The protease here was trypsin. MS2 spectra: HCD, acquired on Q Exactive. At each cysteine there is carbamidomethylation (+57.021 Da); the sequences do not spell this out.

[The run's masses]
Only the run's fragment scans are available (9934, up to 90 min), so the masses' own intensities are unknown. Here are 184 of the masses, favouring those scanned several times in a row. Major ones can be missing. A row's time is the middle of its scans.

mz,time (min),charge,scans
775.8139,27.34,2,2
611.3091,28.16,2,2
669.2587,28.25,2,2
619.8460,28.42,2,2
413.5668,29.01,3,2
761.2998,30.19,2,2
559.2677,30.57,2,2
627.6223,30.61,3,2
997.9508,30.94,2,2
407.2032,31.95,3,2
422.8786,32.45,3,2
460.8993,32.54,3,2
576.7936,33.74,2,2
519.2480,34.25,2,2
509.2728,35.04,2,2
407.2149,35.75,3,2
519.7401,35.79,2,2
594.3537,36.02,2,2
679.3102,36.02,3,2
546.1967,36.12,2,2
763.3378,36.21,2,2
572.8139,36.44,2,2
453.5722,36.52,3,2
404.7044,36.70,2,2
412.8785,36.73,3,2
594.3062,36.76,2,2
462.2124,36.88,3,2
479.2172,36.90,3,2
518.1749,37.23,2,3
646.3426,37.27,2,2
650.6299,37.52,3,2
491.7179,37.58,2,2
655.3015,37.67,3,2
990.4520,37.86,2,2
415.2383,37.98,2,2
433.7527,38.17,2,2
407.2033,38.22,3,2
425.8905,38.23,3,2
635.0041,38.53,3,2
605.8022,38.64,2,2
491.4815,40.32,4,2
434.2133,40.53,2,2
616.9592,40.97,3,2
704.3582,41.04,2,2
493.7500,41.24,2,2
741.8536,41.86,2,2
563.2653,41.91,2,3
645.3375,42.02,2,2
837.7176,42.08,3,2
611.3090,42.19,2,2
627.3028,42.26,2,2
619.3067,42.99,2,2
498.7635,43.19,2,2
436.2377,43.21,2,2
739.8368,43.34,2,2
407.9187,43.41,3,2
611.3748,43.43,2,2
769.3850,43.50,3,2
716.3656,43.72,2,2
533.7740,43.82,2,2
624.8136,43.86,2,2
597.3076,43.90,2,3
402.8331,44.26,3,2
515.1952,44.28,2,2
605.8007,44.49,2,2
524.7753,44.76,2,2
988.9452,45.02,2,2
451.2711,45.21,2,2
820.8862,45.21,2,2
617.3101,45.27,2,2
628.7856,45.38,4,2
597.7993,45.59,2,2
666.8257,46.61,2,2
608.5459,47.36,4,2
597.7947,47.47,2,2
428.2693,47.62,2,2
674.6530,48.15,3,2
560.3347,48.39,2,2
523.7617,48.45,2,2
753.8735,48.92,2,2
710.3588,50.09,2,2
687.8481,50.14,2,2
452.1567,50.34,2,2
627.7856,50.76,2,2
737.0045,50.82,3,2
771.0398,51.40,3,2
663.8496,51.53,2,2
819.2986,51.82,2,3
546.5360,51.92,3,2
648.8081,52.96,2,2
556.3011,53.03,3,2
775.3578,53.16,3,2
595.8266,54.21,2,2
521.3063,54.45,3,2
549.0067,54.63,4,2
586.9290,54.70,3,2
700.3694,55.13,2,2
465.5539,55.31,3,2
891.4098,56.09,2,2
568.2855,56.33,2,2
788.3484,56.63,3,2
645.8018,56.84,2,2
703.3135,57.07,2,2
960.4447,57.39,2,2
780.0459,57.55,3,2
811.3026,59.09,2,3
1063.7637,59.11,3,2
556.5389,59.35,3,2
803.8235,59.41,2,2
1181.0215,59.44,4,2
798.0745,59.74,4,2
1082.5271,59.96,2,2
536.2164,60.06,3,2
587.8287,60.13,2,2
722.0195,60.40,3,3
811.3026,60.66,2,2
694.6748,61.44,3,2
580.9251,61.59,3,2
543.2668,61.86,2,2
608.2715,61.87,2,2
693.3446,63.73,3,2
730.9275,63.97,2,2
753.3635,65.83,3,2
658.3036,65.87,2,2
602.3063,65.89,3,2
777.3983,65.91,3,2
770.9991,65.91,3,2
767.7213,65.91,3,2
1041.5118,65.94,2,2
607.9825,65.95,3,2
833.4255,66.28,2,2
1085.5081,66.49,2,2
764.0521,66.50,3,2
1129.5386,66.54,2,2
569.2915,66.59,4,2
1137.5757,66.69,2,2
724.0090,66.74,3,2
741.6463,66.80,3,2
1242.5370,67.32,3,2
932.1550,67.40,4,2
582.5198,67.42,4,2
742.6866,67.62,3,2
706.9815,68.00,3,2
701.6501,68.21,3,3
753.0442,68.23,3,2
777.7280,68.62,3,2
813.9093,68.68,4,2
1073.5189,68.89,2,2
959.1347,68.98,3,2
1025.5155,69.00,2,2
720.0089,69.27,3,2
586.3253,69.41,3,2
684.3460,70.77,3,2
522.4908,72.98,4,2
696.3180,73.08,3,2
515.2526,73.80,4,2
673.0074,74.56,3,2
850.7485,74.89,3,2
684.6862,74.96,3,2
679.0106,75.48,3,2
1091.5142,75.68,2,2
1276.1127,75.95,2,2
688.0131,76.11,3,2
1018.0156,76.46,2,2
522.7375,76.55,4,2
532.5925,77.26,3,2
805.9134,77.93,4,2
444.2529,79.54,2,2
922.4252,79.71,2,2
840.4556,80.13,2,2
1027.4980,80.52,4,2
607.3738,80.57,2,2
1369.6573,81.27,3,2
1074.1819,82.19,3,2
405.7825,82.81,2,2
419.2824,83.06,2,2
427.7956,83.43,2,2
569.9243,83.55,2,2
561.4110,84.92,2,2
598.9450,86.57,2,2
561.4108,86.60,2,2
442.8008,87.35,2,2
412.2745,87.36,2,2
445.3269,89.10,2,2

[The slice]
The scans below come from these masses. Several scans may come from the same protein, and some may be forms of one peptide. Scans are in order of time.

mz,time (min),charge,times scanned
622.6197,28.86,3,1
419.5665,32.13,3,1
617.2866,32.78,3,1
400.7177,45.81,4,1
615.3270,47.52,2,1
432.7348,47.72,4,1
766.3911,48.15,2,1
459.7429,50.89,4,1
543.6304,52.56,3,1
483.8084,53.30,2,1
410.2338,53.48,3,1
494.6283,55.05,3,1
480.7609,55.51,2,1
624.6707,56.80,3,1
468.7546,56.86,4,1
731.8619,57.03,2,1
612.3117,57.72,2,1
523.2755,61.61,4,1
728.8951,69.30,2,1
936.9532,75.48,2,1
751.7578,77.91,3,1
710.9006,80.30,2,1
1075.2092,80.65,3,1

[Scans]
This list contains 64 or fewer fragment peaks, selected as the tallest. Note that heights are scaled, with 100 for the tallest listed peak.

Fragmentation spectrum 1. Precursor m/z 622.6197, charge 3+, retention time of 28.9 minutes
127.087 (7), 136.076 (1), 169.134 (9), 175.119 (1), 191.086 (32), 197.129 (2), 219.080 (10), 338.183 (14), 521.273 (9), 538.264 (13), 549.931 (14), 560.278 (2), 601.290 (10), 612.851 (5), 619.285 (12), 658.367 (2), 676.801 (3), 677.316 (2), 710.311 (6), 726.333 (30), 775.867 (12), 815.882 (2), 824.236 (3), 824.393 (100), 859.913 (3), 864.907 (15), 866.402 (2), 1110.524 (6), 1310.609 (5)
Putative peptide: M[+15.9949]APVVDRQNEGDAEYR - 0.99
Matched peaks: imm. Y 136.08, int(PV-28) 169.13, y1 175.12, a2 191.09, int(PV) 197.13, b2 219.08, y2 338.18, y4 538.26, y14^3+ 549.93, p-64^3+ 601.29, y10^2+ 619.29, y11^2+ 676.80, y6 710.31, y12^2+ 726.33, y13^2+ 775.87, y14-17^2+ 815.88, y14^2+ 824.39, y15^2+ 859.91

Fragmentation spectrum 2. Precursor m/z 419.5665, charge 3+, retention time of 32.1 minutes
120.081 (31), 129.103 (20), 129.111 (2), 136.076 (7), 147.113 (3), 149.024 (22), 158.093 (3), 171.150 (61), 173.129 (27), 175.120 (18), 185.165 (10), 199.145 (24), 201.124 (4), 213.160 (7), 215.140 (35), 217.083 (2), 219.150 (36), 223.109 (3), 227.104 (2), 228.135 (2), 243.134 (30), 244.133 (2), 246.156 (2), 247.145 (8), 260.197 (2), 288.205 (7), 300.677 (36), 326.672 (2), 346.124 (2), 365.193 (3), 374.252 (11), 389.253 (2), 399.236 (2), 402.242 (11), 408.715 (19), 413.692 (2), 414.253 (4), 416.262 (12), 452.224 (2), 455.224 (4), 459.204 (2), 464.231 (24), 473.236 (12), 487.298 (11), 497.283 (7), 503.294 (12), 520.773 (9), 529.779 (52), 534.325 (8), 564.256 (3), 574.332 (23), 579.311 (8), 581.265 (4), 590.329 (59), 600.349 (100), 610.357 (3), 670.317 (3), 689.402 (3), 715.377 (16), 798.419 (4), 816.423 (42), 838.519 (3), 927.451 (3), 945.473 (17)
Putative peptide: VVLETDPEKAR - 0.99
Matched peaks: y1-17 158.09, a2 171.15, y1 175.12, int(VL-28) 185.17, b2 199.15, int(VL) 213.16, int(LE-28) 215.14, int(TD) 217.08, int(PE) 227.10, int(LE) 243.13, y2 246.16, y5^2+ 300.68, int(ETD) 346.12, y3 374.25, y7^2+ 408.72, y8-18^2+ 464.23, y8^2+ 473.24, y4 503.29, y9-18^2+ 520.77, y9^2+ 529.78, y10^2+ 579.31, y5 600.35, y6 715.38, y7-18 798.42, y7 816.42, y8-18 927.45, y8 945.47

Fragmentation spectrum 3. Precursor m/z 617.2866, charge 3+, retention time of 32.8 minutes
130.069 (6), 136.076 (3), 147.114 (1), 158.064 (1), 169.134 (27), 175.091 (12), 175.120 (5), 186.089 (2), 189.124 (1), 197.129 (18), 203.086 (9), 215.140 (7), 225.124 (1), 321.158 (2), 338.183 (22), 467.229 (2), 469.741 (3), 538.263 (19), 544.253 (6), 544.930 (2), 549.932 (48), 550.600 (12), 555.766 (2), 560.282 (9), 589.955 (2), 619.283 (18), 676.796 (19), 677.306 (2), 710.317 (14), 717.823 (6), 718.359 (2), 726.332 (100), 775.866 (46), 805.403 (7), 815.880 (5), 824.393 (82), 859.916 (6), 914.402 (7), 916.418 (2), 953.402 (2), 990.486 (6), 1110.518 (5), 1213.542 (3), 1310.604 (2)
Against scan 1, this peptide measures about 16.00 Da lighter. The peaks in common include scan 1's y6, y10^2+, y11^2+, y12^2+, y13^2+, y14^2+, y14^3+ and y15^2+. Moved by the same mass: scan 1's b2 to 203.09.
Putative peptide: MAPVVDRQNEGDAEYR - 0.99
Matched peaks: imm. Y 136.08, int(PV-28) 169.13, a2 175.09, y1 175.12, int(PV) 197.13, b2 203.09, y2-17 321.16, y2 338.18, y3 467.23, y4 538.26, y14^3+ 549.93, y10^2+ 619.28, y11^2+ 676.80, y6 710.32, y12-17^2+ 717.82, y12^2+ 726.33, y13^2+ 775.87, y14-17^2+ 815.88, y14^2+ 824.39, y15^2+ 859.92, y8 953.40

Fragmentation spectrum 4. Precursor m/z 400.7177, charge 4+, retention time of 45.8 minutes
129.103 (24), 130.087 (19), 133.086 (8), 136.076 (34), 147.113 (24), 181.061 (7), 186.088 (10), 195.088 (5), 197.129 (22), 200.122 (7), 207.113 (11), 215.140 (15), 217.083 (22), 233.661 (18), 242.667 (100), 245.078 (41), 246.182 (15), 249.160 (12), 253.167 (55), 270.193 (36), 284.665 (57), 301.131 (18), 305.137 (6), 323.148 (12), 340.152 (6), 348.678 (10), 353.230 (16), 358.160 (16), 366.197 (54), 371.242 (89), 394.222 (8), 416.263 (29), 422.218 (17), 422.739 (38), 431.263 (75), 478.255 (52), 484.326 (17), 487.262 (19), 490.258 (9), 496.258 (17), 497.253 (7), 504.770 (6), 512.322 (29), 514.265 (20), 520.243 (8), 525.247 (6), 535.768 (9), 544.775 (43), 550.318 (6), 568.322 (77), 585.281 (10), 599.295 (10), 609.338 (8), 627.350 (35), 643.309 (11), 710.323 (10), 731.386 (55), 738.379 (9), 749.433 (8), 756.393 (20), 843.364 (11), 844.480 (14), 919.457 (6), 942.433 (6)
Putative peptide: LREIDELYHGQVK - 0.99
Matched peaks: y1-18 129.10, y1-17 130.09, imm. Y 136.08, y1 147.11, int(GQ) 186.09, int(HG) 195.09, b3^2+ 200.12, int(DE-28) 217.08, int(DE) 245.08, y2 246.18, b2-17 253.17, b2 270.19, y5^2+ 284.67, int(YH) 301.13, int(HGQ) 323.15, int(EID-18) 340.15, int(EID) 358.16, y6^2+ 366.20, a3 371.24, int(HGQV) 422.22, y7^2+ 422.74, y4 431.26, y8-18^2+ 478.26, a4 484.33, y8^2+ 487.26, y12^3+ 496.26, b4 512.32, int(REID) 514.27, y9-18^2+ 535.77, y9^2+ 544.78, y5 568.32, b5-18 609.34, b5 627.35, y6 731.39, b6-18 738.38, b6 756.39

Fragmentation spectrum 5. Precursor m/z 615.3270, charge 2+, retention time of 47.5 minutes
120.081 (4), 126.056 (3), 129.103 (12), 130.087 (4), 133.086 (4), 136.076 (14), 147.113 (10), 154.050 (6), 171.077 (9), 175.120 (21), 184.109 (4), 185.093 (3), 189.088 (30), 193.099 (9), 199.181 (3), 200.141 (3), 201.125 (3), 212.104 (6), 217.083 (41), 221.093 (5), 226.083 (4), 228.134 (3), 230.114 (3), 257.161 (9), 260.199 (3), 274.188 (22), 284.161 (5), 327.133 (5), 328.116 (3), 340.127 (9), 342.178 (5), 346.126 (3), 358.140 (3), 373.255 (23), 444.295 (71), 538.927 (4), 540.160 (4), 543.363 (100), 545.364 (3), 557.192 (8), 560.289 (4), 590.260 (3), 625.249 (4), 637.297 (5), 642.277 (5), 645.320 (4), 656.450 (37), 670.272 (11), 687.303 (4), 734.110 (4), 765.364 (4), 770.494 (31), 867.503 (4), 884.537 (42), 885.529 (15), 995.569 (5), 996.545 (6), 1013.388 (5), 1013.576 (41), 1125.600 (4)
Putative peptide: SEENNLVAVVR - 0.99
Matched peaks: y1 175.12, a2 189.09, int(NL-28) 200.14, b2 217.08, int(NL) 228.13, y2-17 257.16, y2 274.19, b3-18 328.12, int(ENN-18) 340.13, int(NNL) 342.18, b3 346.13, int(ENN) 358.14, y3 373.26, y4 444.30, y5 543.36, b5-17 557.19, y6 656.45, b6-17 670.27, b6 687.30, y7 770.49, y8-17 867.50, y8 884.54, y9-18 995.57, y9-17 996.55, y9 1013.58, y10-17 1125.60

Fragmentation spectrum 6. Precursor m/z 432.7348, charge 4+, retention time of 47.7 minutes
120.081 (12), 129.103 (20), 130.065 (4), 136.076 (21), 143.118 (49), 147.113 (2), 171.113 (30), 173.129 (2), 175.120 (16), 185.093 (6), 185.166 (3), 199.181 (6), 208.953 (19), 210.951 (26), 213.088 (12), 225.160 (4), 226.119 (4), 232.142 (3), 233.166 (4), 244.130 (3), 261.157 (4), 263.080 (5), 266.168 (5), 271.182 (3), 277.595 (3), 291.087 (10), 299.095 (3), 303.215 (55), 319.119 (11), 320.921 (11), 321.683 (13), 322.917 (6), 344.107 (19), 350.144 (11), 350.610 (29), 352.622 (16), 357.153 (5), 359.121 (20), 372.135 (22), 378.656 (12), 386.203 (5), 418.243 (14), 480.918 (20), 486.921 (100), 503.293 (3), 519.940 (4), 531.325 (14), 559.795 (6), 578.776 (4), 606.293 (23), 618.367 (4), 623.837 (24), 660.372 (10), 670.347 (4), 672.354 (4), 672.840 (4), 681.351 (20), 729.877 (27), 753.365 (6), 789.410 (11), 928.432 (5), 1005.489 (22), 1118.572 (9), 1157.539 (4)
Putative peptide: GLVPDKLSEEELDKR - 0.99
Matched peaks: a2 143.12, b2 171.11, y1 175.12, int(PD-28) 185.09, int(PD) 213.09, int(DK) 244.13, y4^2+ 266.17, y2 303.22, y5-18^2+ 321.68, y6-18^2+ 386.20, y3 418.24, y12^3+ 486.92, y13^3+ 519.94, y4 531.33, y9^2+ 559.80, y10^2+ 623.84, y5 660.37, int(PDKLSE) 670.35, y11-17^2+ 672.84, y11^2+ 681.35, y12^2+ 729.88, y6 789.41, y8 1005.49, y9 1118.57

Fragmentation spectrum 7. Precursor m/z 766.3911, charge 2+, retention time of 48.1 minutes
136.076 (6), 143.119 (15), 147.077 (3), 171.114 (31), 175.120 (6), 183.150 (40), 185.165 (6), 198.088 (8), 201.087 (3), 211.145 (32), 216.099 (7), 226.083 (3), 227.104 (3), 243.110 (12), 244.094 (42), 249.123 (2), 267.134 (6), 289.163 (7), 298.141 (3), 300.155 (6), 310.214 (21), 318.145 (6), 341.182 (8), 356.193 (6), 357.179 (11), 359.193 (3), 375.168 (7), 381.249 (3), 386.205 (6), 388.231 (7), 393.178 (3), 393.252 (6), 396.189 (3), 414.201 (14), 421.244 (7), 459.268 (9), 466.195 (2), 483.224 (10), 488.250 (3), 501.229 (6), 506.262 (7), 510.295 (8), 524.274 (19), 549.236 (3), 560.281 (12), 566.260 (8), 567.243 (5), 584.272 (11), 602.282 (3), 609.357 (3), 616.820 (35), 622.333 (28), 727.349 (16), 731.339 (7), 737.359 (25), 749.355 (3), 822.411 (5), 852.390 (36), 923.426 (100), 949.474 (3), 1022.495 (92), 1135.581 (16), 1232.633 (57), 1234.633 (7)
Putative peptide: VAEPIVADDYAVNR - 0.99
Matched peaks: imm. Y 136.08, a2 143.12, b2 171.11, y1 175.12, int(PI-28) 183.15, int(AE) 201.09, int(PI) 211.15, int(EP) 227.10, y2 289.16, int(AEP) 298.14, b3 300.16, int(PIV) 310.21, int(PIVA) 381.25, y3 388.23, y4 459.27, b5 510.30, y11^2+ 616.82, y5 622.33, y6 737.36, y7 852.39, y8 923.43, y9 1022.50, y10 1135.58, y11 1232.63

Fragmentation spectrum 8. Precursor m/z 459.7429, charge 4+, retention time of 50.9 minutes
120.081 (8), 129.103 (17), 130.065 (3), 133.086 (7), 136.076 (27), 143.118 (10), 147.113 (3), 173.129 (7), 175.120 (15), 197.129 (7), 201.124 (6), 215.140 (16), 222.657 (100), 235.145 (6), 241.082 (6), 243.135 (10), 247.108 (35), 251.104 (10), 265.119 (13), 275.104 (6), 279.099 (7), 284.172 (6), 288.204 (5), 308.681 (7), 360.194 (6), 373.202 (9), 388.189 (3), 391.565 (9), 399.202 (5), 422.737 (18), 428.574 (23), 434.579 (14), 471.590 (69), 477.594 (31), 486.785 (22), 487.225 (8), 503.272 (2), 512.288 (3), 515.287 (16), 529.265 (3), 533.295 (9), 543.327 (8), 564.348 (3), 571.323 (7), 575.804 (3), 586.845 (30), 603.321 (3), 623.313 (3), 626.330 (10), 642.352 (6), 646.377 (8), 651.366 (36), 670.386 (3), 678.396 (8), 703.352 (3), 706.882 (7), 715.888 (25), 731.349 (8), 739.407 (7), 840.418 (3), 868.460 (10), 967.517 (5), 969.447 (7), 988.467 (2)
Putative peptide: EYIEESLKVEGDLRR - 0.99
Matched peaks: imm. Y 136.08, int(SL-28) 173.13, y1 175.12, int(SL) 201.12, int(IE-28) 215.14, y3^2+ 222.66, int(IE) 243.14, a2 265.12, b2-18 275.10, y5^2+ 308.68, y6^2+ 373.20, b3-18 388.19, y10^3+ 391.57, y7^2+ 422.74, y11^3+ 434.58, y12^3+ 477.59, y8^2+ 486.79, y13^3+ 515.29, y9^2+ 543.33, y10^2+ 586.85, y11^2+ 651.37, y12-18^2+ 706.88, y12^2+ 715.89

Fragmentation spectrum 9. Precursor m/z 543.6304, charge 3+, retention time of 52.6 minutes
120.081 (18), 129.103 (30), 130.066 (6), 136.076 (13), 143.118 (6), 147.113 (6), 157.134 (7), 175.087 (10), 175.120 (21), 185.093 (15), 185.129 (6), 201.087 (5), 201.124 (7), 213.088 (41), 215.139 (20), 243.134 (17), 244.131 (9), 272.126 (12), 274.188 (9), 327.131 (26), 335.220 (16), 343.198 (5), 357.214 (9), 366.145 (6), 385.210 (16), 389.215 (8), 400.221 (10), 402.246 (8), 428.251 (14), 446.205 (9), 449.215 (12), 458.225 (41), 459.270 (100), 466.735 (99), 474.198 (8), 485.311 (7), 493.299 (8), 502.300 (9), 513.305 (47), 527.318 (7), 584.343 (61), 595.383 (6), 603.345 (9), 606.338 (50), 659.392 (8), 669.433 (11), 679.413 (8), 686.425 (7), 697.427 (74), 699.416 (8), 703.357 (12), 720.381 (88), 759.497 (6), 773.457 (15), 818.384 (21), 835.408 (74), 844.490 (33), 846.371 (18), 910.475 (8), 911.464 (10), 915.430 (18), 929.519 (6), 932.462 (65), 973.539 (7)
Putative peptide: LAKDVGIPDNFGQVR - 0.99
Matched peaks: imm. F 120.08, a2 157.13, y1 175.12, int(PD-28) 185.09, b2 185.13, int(PD) 213.09, int(KD) 244.13, int(DVG) 272.13, y2 274.19, int(PDN) 327.13, int(KDV) 343.20, int(DVGI) 385.21, int(KDVG) 400.22, y3 402.25, b4 428.25, y8-17^2+ 458.23, y4 459.27, y8^2+ 466.74, int(PDNF) 474.20, b5 527.32, b6 584.34, y5 606.34, a7 669.43, b7-18 679.41, b7 697.43, y6-17 703.36, y6 720.38, y7-17 818.38, y7 835.41, y8-17 915.43, y8 932.46

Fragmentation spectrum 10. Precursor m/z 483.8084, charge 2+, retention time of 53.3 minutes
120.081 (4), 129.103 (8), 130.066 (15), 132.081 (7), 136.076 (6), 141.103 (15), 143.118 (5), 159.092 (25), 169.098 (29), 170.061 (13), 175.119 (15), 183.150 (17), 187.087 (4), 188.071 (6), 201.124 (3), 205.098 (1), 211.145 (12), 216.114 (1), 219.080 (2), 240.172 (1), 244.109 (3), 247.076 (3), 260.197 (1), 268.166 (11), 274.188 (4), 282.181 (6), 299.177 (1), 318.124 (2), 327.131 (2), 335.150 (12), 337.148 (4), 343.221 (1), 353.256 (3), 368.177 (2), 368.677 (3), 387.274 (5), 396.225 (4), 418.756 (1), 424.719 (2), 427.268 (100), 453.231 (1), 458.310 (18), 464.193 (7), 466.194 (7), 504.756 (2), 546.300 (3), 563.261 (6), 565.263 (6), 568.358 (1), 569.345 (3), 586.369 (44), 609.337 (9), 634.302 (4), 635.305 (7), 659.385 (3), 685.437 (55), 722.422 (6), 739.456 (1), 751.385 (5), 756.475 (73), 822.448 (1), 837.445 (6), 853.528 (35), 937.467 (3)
Putative peptide: IPAVQALVR - 0.99
Matched peaks: int(PA-28) 141.10, int(PA) 169.10, y1 175.12, a2 183.15, b2 211.15, int(PAV) 268.17, y2 274.19, b3 282.18, y6^2+ 343.22, y3 387.27, int(PAVQ) 396.23, y8-17^2+ 418.76, y8^2+ 427.27, y4 458.31, y5-17 569.35, y5 586.37, y6 685.44, y7 756.48, y8 853.53

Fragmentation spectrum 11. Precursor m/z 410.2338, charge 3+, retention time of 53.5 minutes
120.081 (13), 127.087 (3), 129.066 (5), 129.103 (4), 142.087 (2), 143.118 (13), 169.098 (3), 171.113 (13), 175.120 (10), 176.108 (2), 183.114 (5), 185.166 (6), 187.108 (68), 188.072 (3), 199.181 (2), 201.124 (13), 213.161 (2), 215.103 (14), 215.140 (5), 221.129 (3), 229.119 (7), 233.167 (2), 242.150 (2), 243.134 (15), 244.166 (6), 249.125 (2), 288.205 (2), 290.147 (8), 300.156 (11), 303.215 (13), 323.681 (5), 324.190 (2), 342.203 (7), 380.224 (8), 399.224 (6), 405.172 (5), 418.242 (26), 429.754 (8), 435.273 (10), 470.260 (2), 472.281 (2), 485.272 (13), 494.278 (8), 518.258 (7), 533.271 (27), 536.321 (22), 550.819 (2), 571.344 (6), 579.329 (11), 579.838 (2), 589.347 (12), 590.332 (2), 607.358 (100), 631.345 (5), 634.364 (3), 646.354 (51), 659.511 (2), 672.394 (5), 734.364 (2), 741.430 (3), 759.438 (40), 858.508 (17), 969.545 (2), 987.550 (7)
Putative peptide: AGLEVILDDRK - 0.99
Matched peaks: b2 129.07, y1-18 129.10, b3 242.15, int(GLE) 300.16, y2 303.22, y5^2+ 323.68, int(LEV-18) 324.19, int(LEV) 342.20, y6^2+ 380.22, int(GLEV) 399.22, y3 418.24, y7^2+ 429.75, b5 470.26, y8-18^2+ 485.27, y8^2+ 494.28, y4 533.27, y9^2+ 550.82, y10^2+ 579.33, y5 646.35, y6-18 741.43, y6 759.44, y7 858.51, y8-18 969.55, y8 987.55

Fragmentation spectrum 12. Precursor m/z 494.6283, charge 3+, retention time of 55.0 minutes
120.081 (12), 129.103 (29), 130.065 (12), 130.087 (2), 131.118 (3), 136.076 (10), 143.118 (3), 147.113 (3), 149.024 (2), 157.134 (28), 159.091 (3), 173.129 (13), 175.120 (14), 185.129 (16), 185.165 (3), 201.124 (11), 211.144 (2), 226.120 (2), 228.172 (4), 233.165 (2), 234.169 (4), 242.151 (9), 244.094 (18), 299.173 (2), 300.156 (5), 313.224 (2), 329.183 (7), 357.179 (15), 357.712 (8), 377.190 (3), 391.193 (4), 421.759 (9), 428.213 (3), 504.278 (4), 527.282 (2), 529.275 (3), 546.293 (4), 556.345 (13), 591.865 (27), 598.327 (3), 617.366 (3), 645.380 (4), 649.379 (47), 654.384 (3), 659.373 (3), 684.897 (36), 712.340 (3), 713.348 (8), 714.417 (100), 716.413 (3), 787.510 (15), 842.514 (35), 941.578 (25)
Putative peptide: LADAGLVKPLISER - 0.99
Matched peaks: a2 157.13, int(IS-28) 173.13, y1 175.12, b2 185.13, int(IS) 201.12, int(PL) 211.14, int(VK) 228.17, int(AGL) 242.15, int(DAG) 244.09, b3 300.16, int(DAGL) 357.18, y6^2+ 357.71, y3 391.19, y7^2+ 421.76, b5 428.21, y4 504.28, y10^2+ 556.35, y11^2+ 591.87, y5 617.37, b13-18^2+ 645.38, y12^2+ 649.38, b13^2+ 654.38, y13^2+ 684.90, y6 714.42, y7 842.51, y8 941.58

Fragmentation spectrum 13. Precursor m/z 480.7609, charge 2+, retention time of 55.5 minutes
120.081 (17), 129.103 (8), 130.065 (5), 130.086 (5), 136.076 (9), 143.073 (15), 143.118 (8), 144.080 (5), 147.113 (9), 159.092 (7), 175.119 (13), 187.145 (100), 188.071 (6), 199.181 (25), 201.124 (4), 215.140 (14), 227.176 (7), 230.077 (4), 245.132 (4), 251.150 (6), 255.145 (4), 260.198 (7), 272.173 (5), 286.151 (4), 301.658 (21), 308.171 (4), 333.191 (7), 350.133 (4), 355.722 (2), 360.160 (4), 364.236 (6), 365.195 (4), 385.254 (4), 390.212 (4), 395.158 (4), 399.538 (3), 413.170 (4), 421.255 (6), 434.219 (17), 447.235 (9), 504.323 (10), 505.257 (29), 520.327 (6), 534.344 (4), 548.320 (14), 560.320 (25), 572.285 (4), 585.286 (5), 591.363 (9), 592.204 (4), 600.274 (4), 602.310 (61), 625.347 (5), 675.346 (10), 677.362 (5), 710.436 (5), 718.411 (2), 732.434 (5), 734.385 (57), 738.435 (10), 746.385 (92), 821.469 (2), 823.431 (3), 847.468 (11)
Putative peptide: TIADLGGWK - 0.99
Matched peaks: y1-18 129.10, y1-17 130.09, y1 147.11, imm. W 159.09, a2 187.15, b2 215.14, y2 333.19, y3 390.21, y4 447.24, y5 560.32, y6 675.35, y7 746.39

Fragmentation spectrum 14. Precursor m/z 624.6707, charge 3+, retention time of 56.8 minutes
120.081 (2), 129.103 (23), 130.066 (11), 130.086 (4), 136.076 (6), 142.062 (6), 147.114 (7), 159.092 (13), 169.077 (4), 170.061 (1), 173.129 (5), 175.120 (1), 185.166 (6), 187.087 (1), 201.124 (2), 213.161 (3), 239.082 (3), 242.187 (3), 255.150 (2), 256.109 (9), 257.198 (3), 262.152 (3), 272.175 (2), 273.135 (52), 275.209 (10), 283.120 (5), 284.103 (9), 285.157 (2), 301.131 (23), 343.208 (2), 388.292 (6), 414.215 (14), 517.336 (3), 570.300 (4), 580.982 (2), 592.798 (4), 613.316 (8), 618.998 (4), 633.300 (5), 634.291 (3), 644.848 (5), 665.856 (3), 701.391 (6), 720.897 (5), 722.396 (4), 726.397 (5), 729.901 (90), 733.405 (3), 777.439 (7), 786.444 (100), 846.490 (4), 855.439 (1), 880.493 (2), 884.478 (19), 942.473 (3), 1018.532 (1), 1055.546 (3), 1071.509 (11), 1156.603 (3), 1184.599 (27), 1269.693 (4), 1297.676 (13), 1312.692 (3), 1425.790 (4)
Putative peptide: NWLGLNRGDLSEEIKK - 0.99
Matched peaks: y1-18 129.10, y1-17 130.09, y1 147.11, imm. W 159.09, int(LS-28) 173.13, int(LS) 201.12, int(IK) 242.19, y2-18 257.20, a2 273.14, y2 275.21, b2-18 283.12, b2-17 284.10, int(GLN) 285.16, b2 301.13, y3 388.29, b3 414.22, y4 517.34, b10^2+ 570.30, p-17^3+ 619.00, y11^2+ 644.85, y12^2+ 701.39, y13-18^2+ 720.90, y13^2+ 729.90, y6 733.41, y14-18^2+ 777.44, y14^2+ 786.44, y7 846.49

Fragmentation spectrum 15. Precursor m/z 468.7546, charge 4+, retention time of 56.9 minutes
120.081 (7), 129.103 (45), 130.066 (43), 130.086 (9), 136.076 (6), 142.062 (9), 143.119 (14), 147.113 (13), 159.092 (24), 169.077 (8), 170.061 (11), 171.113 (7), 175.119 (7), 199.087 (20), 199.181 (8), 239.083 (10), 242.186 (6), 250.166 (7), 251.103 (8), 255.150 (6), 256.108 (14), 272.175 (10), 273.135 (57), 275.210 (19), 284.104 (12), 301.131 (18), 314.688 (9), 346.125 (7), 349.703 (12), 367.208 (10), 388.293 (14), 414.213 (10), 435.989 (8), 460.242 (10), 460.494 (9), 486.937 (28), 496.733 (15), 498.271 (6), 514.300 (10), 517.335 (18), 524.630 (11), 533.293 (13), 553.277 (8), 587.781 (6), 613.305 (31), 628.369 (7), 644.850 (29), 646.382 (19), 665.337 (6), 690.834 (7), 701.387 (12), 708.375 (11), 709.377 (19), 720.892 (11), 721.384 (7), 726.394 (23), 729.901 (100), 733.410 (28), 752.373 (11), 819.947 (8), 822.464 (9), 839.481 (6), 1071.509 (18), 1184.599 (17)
Same neutral mass as scan 14, in a different charge state and at about the same time. Shared peaks include that scan's y1, y2, y3, y4, y6, y11^2+, y12^2+ and y13^2+.
Putative peptide: NWLGLNRGDLSEEIKK - 0.99
Matched peaks: y1-18 129.10, y1-17 130.09, int(LG-28) 143.12, y1 147.11, imm. W 159.09, int(LG) 171.11, int(IK) 242.19, y4-18^2+ 250.17, a2 273.14, y2 275.21, b2-17 284.10, b2 301.13, y5-18^2+ 314.69, int(SEE) 346.13, y6^2+ 367.21, y3 388.29, b3 414.21, y13^3+ 486.94, y4 517.34, y14^3+ 524.63, y5-18 628.37, y11^2+ 644.85, y5 646.38, y12^2+ 701.39, y13-18^2+ 720.89, y13-17^2+ 721.38, y13^2+ 729.90, y6 733.41

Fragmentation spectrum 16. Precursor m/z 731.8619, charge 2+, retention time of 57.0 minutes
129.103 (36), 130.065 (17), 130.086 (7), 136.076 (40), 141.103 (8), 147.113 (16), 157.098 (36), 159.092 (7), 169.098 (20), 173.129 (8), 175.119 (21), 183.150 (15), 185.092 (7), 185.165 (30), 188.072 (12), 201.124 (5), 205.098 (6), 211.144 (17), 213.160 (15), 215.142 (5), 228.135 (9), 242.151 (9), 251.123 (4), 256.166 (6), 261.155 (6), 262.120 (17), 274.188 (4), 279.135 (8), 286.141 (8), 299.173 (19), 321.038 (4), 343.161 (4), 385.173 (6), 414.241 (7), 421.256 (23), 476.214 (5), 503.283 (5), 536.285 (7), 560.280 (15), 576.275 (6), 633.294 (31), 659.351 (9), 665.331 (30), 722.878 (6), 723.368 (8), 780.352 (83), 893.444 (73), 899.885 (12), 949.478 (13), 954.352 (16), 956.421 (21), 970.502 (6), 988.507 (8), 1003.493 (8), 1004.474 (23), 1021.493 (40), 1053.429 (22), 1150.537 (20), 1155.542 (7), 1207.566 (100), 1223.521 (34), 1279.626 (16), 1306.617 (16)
Putative peptide: GVVGEQIDEDFVR - 0.99
Matched peaks: a2 129.10, b2 157.10, y1 175.12, int(QI) 242.15, b3 256.17, y2 274.19, int(VGE) 286.14, y3 421.26, y4 536.29, y5 665.33, y6 780.35, y7 893.44, y8-18 1003.49, y8-17 1004.47, y8 1021.49, y9 1150.54, y10 1207.57, y11 1306.62

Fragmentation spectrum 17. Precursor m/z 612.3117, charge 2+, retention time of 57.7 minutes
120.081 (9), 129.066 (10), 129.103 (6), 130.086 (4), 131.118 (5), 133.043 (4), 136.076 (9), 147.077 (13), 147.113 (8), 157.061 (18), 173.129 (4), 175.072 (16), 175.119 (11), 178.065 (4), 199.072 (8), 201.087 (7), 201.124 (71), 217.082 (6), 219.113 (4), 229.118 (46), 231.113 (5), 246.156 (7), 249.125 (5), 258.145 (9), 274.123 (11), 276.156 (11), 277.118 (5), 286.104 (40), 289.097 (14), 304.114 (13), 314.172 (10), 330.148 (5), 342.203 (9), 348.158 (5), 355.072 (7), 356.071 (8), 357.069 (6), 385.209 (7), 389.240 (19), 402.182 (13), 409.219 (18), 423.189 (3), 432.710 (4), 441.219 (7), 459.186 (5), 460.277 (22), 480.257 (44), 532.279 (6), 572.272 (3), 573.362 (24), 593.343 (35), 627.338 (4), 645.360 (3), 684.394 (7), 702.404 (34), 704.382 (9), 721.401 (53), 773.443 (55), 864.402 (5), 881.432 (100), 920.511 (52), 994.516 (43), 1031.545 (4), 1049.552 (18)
Putative peptide: SSEFAELALEK - 0.99
Matched peaks: imm. F 120.08, y1-18 129.10, y1-17 130.09, a2 147.08, y1 147.11, b2-18 157.06, b2 175.07, y2-18 258.15, y2 276.16, b3-18 286.10, b3 304.11, int(AEL) 314.17, int(EFA-18) 330.15, int(EFA) 348.16, int(AELA) 385.21, y3 389.24, y4 460.28, y5 573.36, y6-18 684.39, y6 702.40, y7 773.44, y8 920.51, y9-18 1031.55, y9 1049.55

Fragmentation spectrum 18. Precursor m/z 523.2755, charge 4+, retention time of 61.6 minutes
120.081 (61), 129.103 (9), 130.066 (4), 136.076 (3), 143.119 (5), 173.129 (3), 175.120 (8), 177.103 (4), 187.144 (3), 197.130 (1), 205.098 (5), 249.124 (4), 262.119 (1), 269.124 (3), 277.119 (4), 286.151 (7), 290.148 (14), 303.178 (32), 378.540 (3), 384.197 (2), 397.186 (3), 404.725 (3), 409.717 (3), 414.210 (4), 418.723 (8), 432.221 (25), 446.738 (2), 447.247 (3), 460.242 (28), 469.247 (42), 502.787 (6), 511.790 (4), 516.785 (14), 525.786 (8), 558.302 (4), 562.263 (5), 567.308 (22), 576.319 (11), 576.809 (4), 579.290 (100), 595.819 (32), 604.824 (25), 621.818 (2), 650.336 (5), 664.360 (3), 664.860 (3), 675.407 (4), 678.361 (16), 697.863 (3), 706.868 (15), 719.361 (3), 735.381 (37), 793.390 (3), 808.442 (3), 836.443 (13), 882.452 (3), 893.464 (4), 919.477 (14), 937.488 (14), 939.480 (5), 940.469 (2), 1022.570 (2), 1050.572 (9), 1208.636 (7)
Putative peptide: AVHRGESVTITGFGVFEQR - 0.99
Matched peaks: imm. F 120.08, a2 143.12, y1 175.12, int(GF-28) 177.10, int(GF) 205.10, int(FE-28) 249.12, int(GFG) 262.12, int(FE) 277.12, y2-17 286.15, y4^2+ 290.15, y2 303.18, b8-18^2+ 409.72, y3-18 414.21, b8^2+ 418.72, y3 432.22, b4-17 447.25, b9-18^2+ 460.24, b9^2+ 469.25, b10-18^2+ 516.79, b10^2+ 525.79, y4-17 562.26, b11-18^2+ 567.31, b11^2+ 576.32, y4 579.29, b12-18^2+ 595.82, b12^2+ 604.82, b6 650.34, y5 678.36, b14-18^2+ 697.86, b14^2+ 706.87, b7-18 719.36, y6 735.38, a8 808.44, b8 836.44, y7 882.45, b9-18 919.48, b9 937.49, y8 939.48, a10 1022.57, b10 1050.57, b12 1208.64

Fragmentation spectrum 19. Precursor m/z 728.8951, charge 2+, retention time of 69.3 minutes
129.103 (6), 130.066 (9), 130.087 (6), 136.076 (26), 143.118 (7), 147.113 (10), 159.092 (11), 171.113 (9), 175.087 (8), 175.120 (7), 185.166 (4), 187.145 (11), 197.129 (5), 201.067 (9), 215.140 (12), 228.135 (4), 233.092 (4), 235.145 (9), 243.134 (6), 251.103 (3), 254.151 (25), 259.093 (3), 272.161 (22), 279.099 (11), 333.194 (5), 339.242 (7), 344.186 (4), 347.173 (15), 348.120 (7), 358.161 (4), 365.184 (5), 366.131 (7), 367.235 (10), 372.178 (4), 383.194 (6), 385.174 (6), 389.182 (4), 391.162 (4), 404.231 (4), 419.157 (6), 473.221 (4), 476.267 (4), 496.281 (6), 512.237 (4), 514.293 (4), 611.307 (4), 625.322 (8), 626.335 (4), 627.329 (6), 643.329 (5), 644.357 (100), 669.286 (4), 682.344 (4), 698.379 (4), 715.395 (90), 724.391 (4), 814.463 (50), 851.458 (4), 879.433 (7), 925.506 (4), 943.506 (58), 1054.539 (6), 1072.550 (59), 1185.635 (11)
Putative peptide: GLTLEEVAPAGMLR - 0.99
Matched peaks: a2 143.12, b2 171.11, y1 175.12, int(LT-28) 187.15, int(LT-18) 197.13, int(LT) 215.14, int(LE) 243.13, b3-18 254.15, int(EE) 259.09, b3 272.16, int(EEV) 358.16, b4-18 367.24, int(LEE) 372.18, y4 476.27, b5-18 496.28, b5 514.29, b6-18 625.32, y6-17 627.33, b6 643.33, y6 644.36, y7 715.40, b7-18 724.39, y8 814.46, y9 943.51, y10-18 1054.54, y10 1072.55, y11 1185.64

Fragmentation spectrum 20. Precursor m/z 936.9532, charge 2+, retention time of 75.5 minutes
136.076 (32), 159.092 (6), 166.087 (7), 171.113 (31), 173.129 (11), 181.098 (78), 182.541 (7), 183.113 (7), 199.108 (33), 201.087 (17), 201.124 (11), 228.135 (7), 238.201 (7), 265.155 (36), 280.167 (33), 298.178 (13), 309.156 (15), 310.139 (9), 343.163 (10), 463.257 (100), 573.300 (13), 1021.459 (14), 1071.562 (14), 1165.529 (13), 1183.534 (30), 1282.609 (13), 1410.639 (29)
Putative peptide: AELGGDLSGGYYVQPTVF - 0.90
Matched peaks: imm. Y 136.08, y1 166.09, int(LG) 171.11, int(LS-28) 173.13, int(PT-18) 181.10, int(LS-18) 183.11, int(PT) 199.11, b2 201.09, int(LS) 201.12, int(VQ) 228.14, y2 265.16, int(PTV-18) 280.17, int(PTV) 298.18, int(LGGD) 343.16, y4 463.26, y5-18 573.30, b12-18 1165.53, b12 1183.53, b13 1282.61, b14 1410.64

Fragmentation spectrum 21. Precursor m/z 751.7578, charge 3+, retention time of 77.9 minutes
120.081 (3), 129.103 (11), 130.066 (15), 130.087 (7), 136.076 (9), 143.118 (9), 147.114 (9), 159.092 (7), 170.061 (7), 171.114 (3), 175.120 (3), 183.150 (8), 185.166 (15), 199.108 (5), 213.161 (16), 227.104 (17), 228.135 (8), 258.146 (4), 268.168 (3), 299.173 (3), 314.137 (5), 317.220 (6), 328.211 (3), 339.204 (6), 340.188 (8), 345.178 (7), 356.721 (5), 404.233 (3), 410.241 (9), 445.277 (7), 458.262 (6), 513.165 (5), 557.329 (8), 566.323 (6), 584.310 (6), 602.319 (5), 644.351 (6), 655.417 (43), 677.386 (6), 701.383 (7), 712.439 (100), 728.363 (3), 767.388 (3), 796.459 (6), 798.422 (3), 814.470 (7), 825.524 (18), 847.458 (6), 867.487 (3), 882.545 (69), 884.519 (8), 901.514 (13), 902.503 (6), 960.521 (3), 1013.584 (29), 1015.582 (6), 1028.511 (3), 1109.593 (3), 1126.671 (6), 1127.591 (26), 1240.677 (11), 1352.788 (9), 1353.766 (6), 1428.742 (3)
Putative peptide: IVSTGVSGLSPEIMGLGPIQAVK - 0.99
Matched peaks: y1-18 129.10, y1-17 130.09, int(GL-28) 143.12, y1 147.11, int(GL) 171.11, a2 185.17, int(PE-28) 199.11, b2 213.16, int(PE) 227.10, int(GLG) 228.14, int(TGV) 258.15, int(LGP) 268.17, int(QAV) 299.17, int(SPE) 314.14, y3 317.22, y6^2+ 328.21, int(PIQ) 339.20, int(PEI) 340.19, int(VSTG) 345.18, y7^2+ 356.72, int(PIQA) 410.24, y4 445.28, b5 458.26, b6 557.33, y6 655.42, b8 701.38, y7 712.44, b9-18 796.46, b9 814.47, y8 825.52, y9 882.55, b10 901.51, y10 1013.58, b12-18 1109.59, y11 1126.67, b12 1127.59, b13 1240.68, b15 1428.74

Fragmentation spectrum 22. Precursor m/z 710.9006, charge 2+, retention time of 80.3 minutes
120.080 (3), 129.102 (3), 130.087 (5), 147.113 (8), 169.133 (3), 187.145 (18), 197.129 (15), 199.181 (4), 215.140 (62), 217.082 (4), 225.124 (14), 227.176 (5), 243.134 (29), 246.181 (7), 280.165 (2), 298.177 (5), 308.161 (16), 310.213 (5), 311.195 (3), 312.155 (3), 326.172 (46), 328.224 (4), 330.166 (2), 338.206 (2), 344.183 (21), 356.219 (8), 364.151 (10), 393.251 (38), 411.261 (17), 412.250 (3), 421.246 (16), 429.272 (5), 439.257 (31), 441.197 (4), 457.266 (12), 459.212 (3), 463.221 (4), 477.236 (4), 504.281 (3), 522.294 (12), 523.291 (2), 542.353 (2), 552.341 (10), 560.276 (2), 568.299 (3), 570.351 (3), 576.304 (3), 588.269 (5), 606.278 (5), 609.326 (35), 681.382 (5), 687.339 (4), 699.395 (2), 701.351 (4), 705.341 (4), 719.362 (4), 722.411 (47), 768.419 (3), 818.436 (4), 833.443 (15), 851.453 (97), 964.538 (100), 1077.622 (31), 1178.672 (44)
Putative peptide: ELTLLELSEFVK - 0.99
Matched peaks: imm. F 120.08, y1-18 129.10, y1-17 130.09, y1 147.11, int(LL-28) 199.18, a2 215.14, int(SE) 217.08, b2-18 225.12, int(LL) 227.18, b2 243.13, y2 246.18, int(LTL-18) 310.21, int(ELS-18) 312.16, b3-18 326.17, int(LTL) 328.22, int(ELS) 330.17, int(LLE-18) 338.21, b3 344.18, int(LLE) 356.22, int(SEF) 364.15, y3 393.25, a4 429.27, b4-18 439.26, b4 457.27, int(ELSE) 459.21, int(SEFV) 463.22, int(LSEF) 477.24, y4-18 504.28, y4 522.29, a5 542.35, b5-18 552.34, b5 570.35, y5 609.33, b6-18 681.38, b6 699.40, y6 722.41, y7-18 833.44, y7 851.45, y8 964.54, y9 1077.62, y10 1178.67

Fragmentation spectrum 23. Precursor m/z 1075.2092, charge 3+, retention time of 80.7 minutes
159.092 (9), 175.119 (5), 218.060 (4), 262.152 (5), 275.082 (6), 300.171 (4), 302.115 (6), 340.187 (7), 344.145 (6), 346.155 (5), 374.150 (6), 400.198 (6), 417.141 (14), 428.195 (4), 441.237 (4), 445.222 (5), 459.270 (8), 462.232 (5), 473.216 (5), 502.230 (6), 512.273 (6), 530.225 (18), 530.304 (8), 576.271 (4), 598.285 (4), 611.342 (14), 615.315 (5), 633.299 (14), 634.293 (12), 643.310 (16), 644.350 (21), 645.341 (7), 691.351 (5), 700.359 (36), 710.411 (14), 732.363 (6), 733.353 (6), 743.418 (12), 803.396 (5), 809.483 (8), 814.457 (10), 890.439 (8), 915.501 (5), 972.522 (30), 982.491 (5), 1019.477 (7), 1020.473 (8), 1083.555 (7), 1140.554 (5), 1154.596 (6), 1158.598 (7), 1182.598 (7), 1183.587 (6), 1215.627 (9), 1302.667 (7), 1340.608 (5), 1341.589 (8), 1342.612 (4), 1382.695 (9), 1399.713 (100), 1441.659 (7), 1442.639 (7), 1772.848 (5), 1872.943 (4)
Putative peptide: IDDWLPLETAVVVGCGVPSGWGTAVNAGNLR - 0.99
Matched peaks: imm. W 159.09, y1 175.12, int(GC) 218.06, int(GCG) 275.08, int(WL) 300.17, int(DW) 302.12, int(PLE) 340.19, b3 344.15, int(VGCG) 374.15, int(DDW) 417.14, int(PSGW) 428.20, int(PLET) 441.24, y4 459.27, a4 502.23, int(PLETA) 512.27, b4 530.23, y5 530.30, int(PLETAV) 611.34, a5 615.32, b5 643.31, y6 644.35, y14-18^2+ 691.35, y14^2+ 700.36, y7 743.42, y8 814.46, y9 915.50, y10 972.52, b8 982.49, y11 1158.60, y12 1215.63, y13 1302.67, y14-17 1382.70, y14 1399.71, y18 1772.85

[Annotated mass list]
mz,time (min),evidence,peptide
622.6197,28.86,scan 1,M[+15.9949]APVVDRQNEGDAEYR
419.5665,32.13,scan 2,VVLETDPEKAR
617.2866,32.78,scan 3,MAPVVDRQNEGDAEYR
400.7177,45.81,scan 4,LREIDELYHGQVK
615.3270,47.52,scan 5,SEENNLVAVVR
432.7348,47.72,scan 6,GLVPDKLSEEELDKR
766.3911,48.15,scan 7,VAEPIVADDYAVNR
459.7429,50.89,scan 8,EYIEESLKVEGDLRR
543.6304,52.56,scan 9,LAKDVGIPDNFGQVR
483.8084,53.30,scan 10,IPAVQALVR
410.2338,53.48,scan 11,AGLEVILDDRK
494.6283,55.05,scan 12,LADAGLVKPLISER
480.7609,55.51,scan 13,TIADLGGWK
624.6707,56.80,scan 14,NWLGLNRGDLSEEIKK
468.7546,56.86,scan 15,NWLGLNRGDLSEEIKK
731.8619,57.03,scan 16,GVVGEQIDEDFVR
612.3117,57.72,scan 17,SSEFAELALEK
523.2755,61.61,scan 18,AVHRGESVTITGFGVFEQR
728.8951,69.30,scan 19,GLTLEEVAPAGMLR
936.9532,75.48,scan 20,AELGGDLSGGYYVQPTVF
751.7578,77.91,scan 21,IVSTGVSGLSPEIMGLGPIQAVK
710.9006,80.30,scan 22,ELTLLELSEFVK
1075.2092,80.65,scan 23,IDDWLPLETAVVVGCGVPSGWGTAVNAGNLR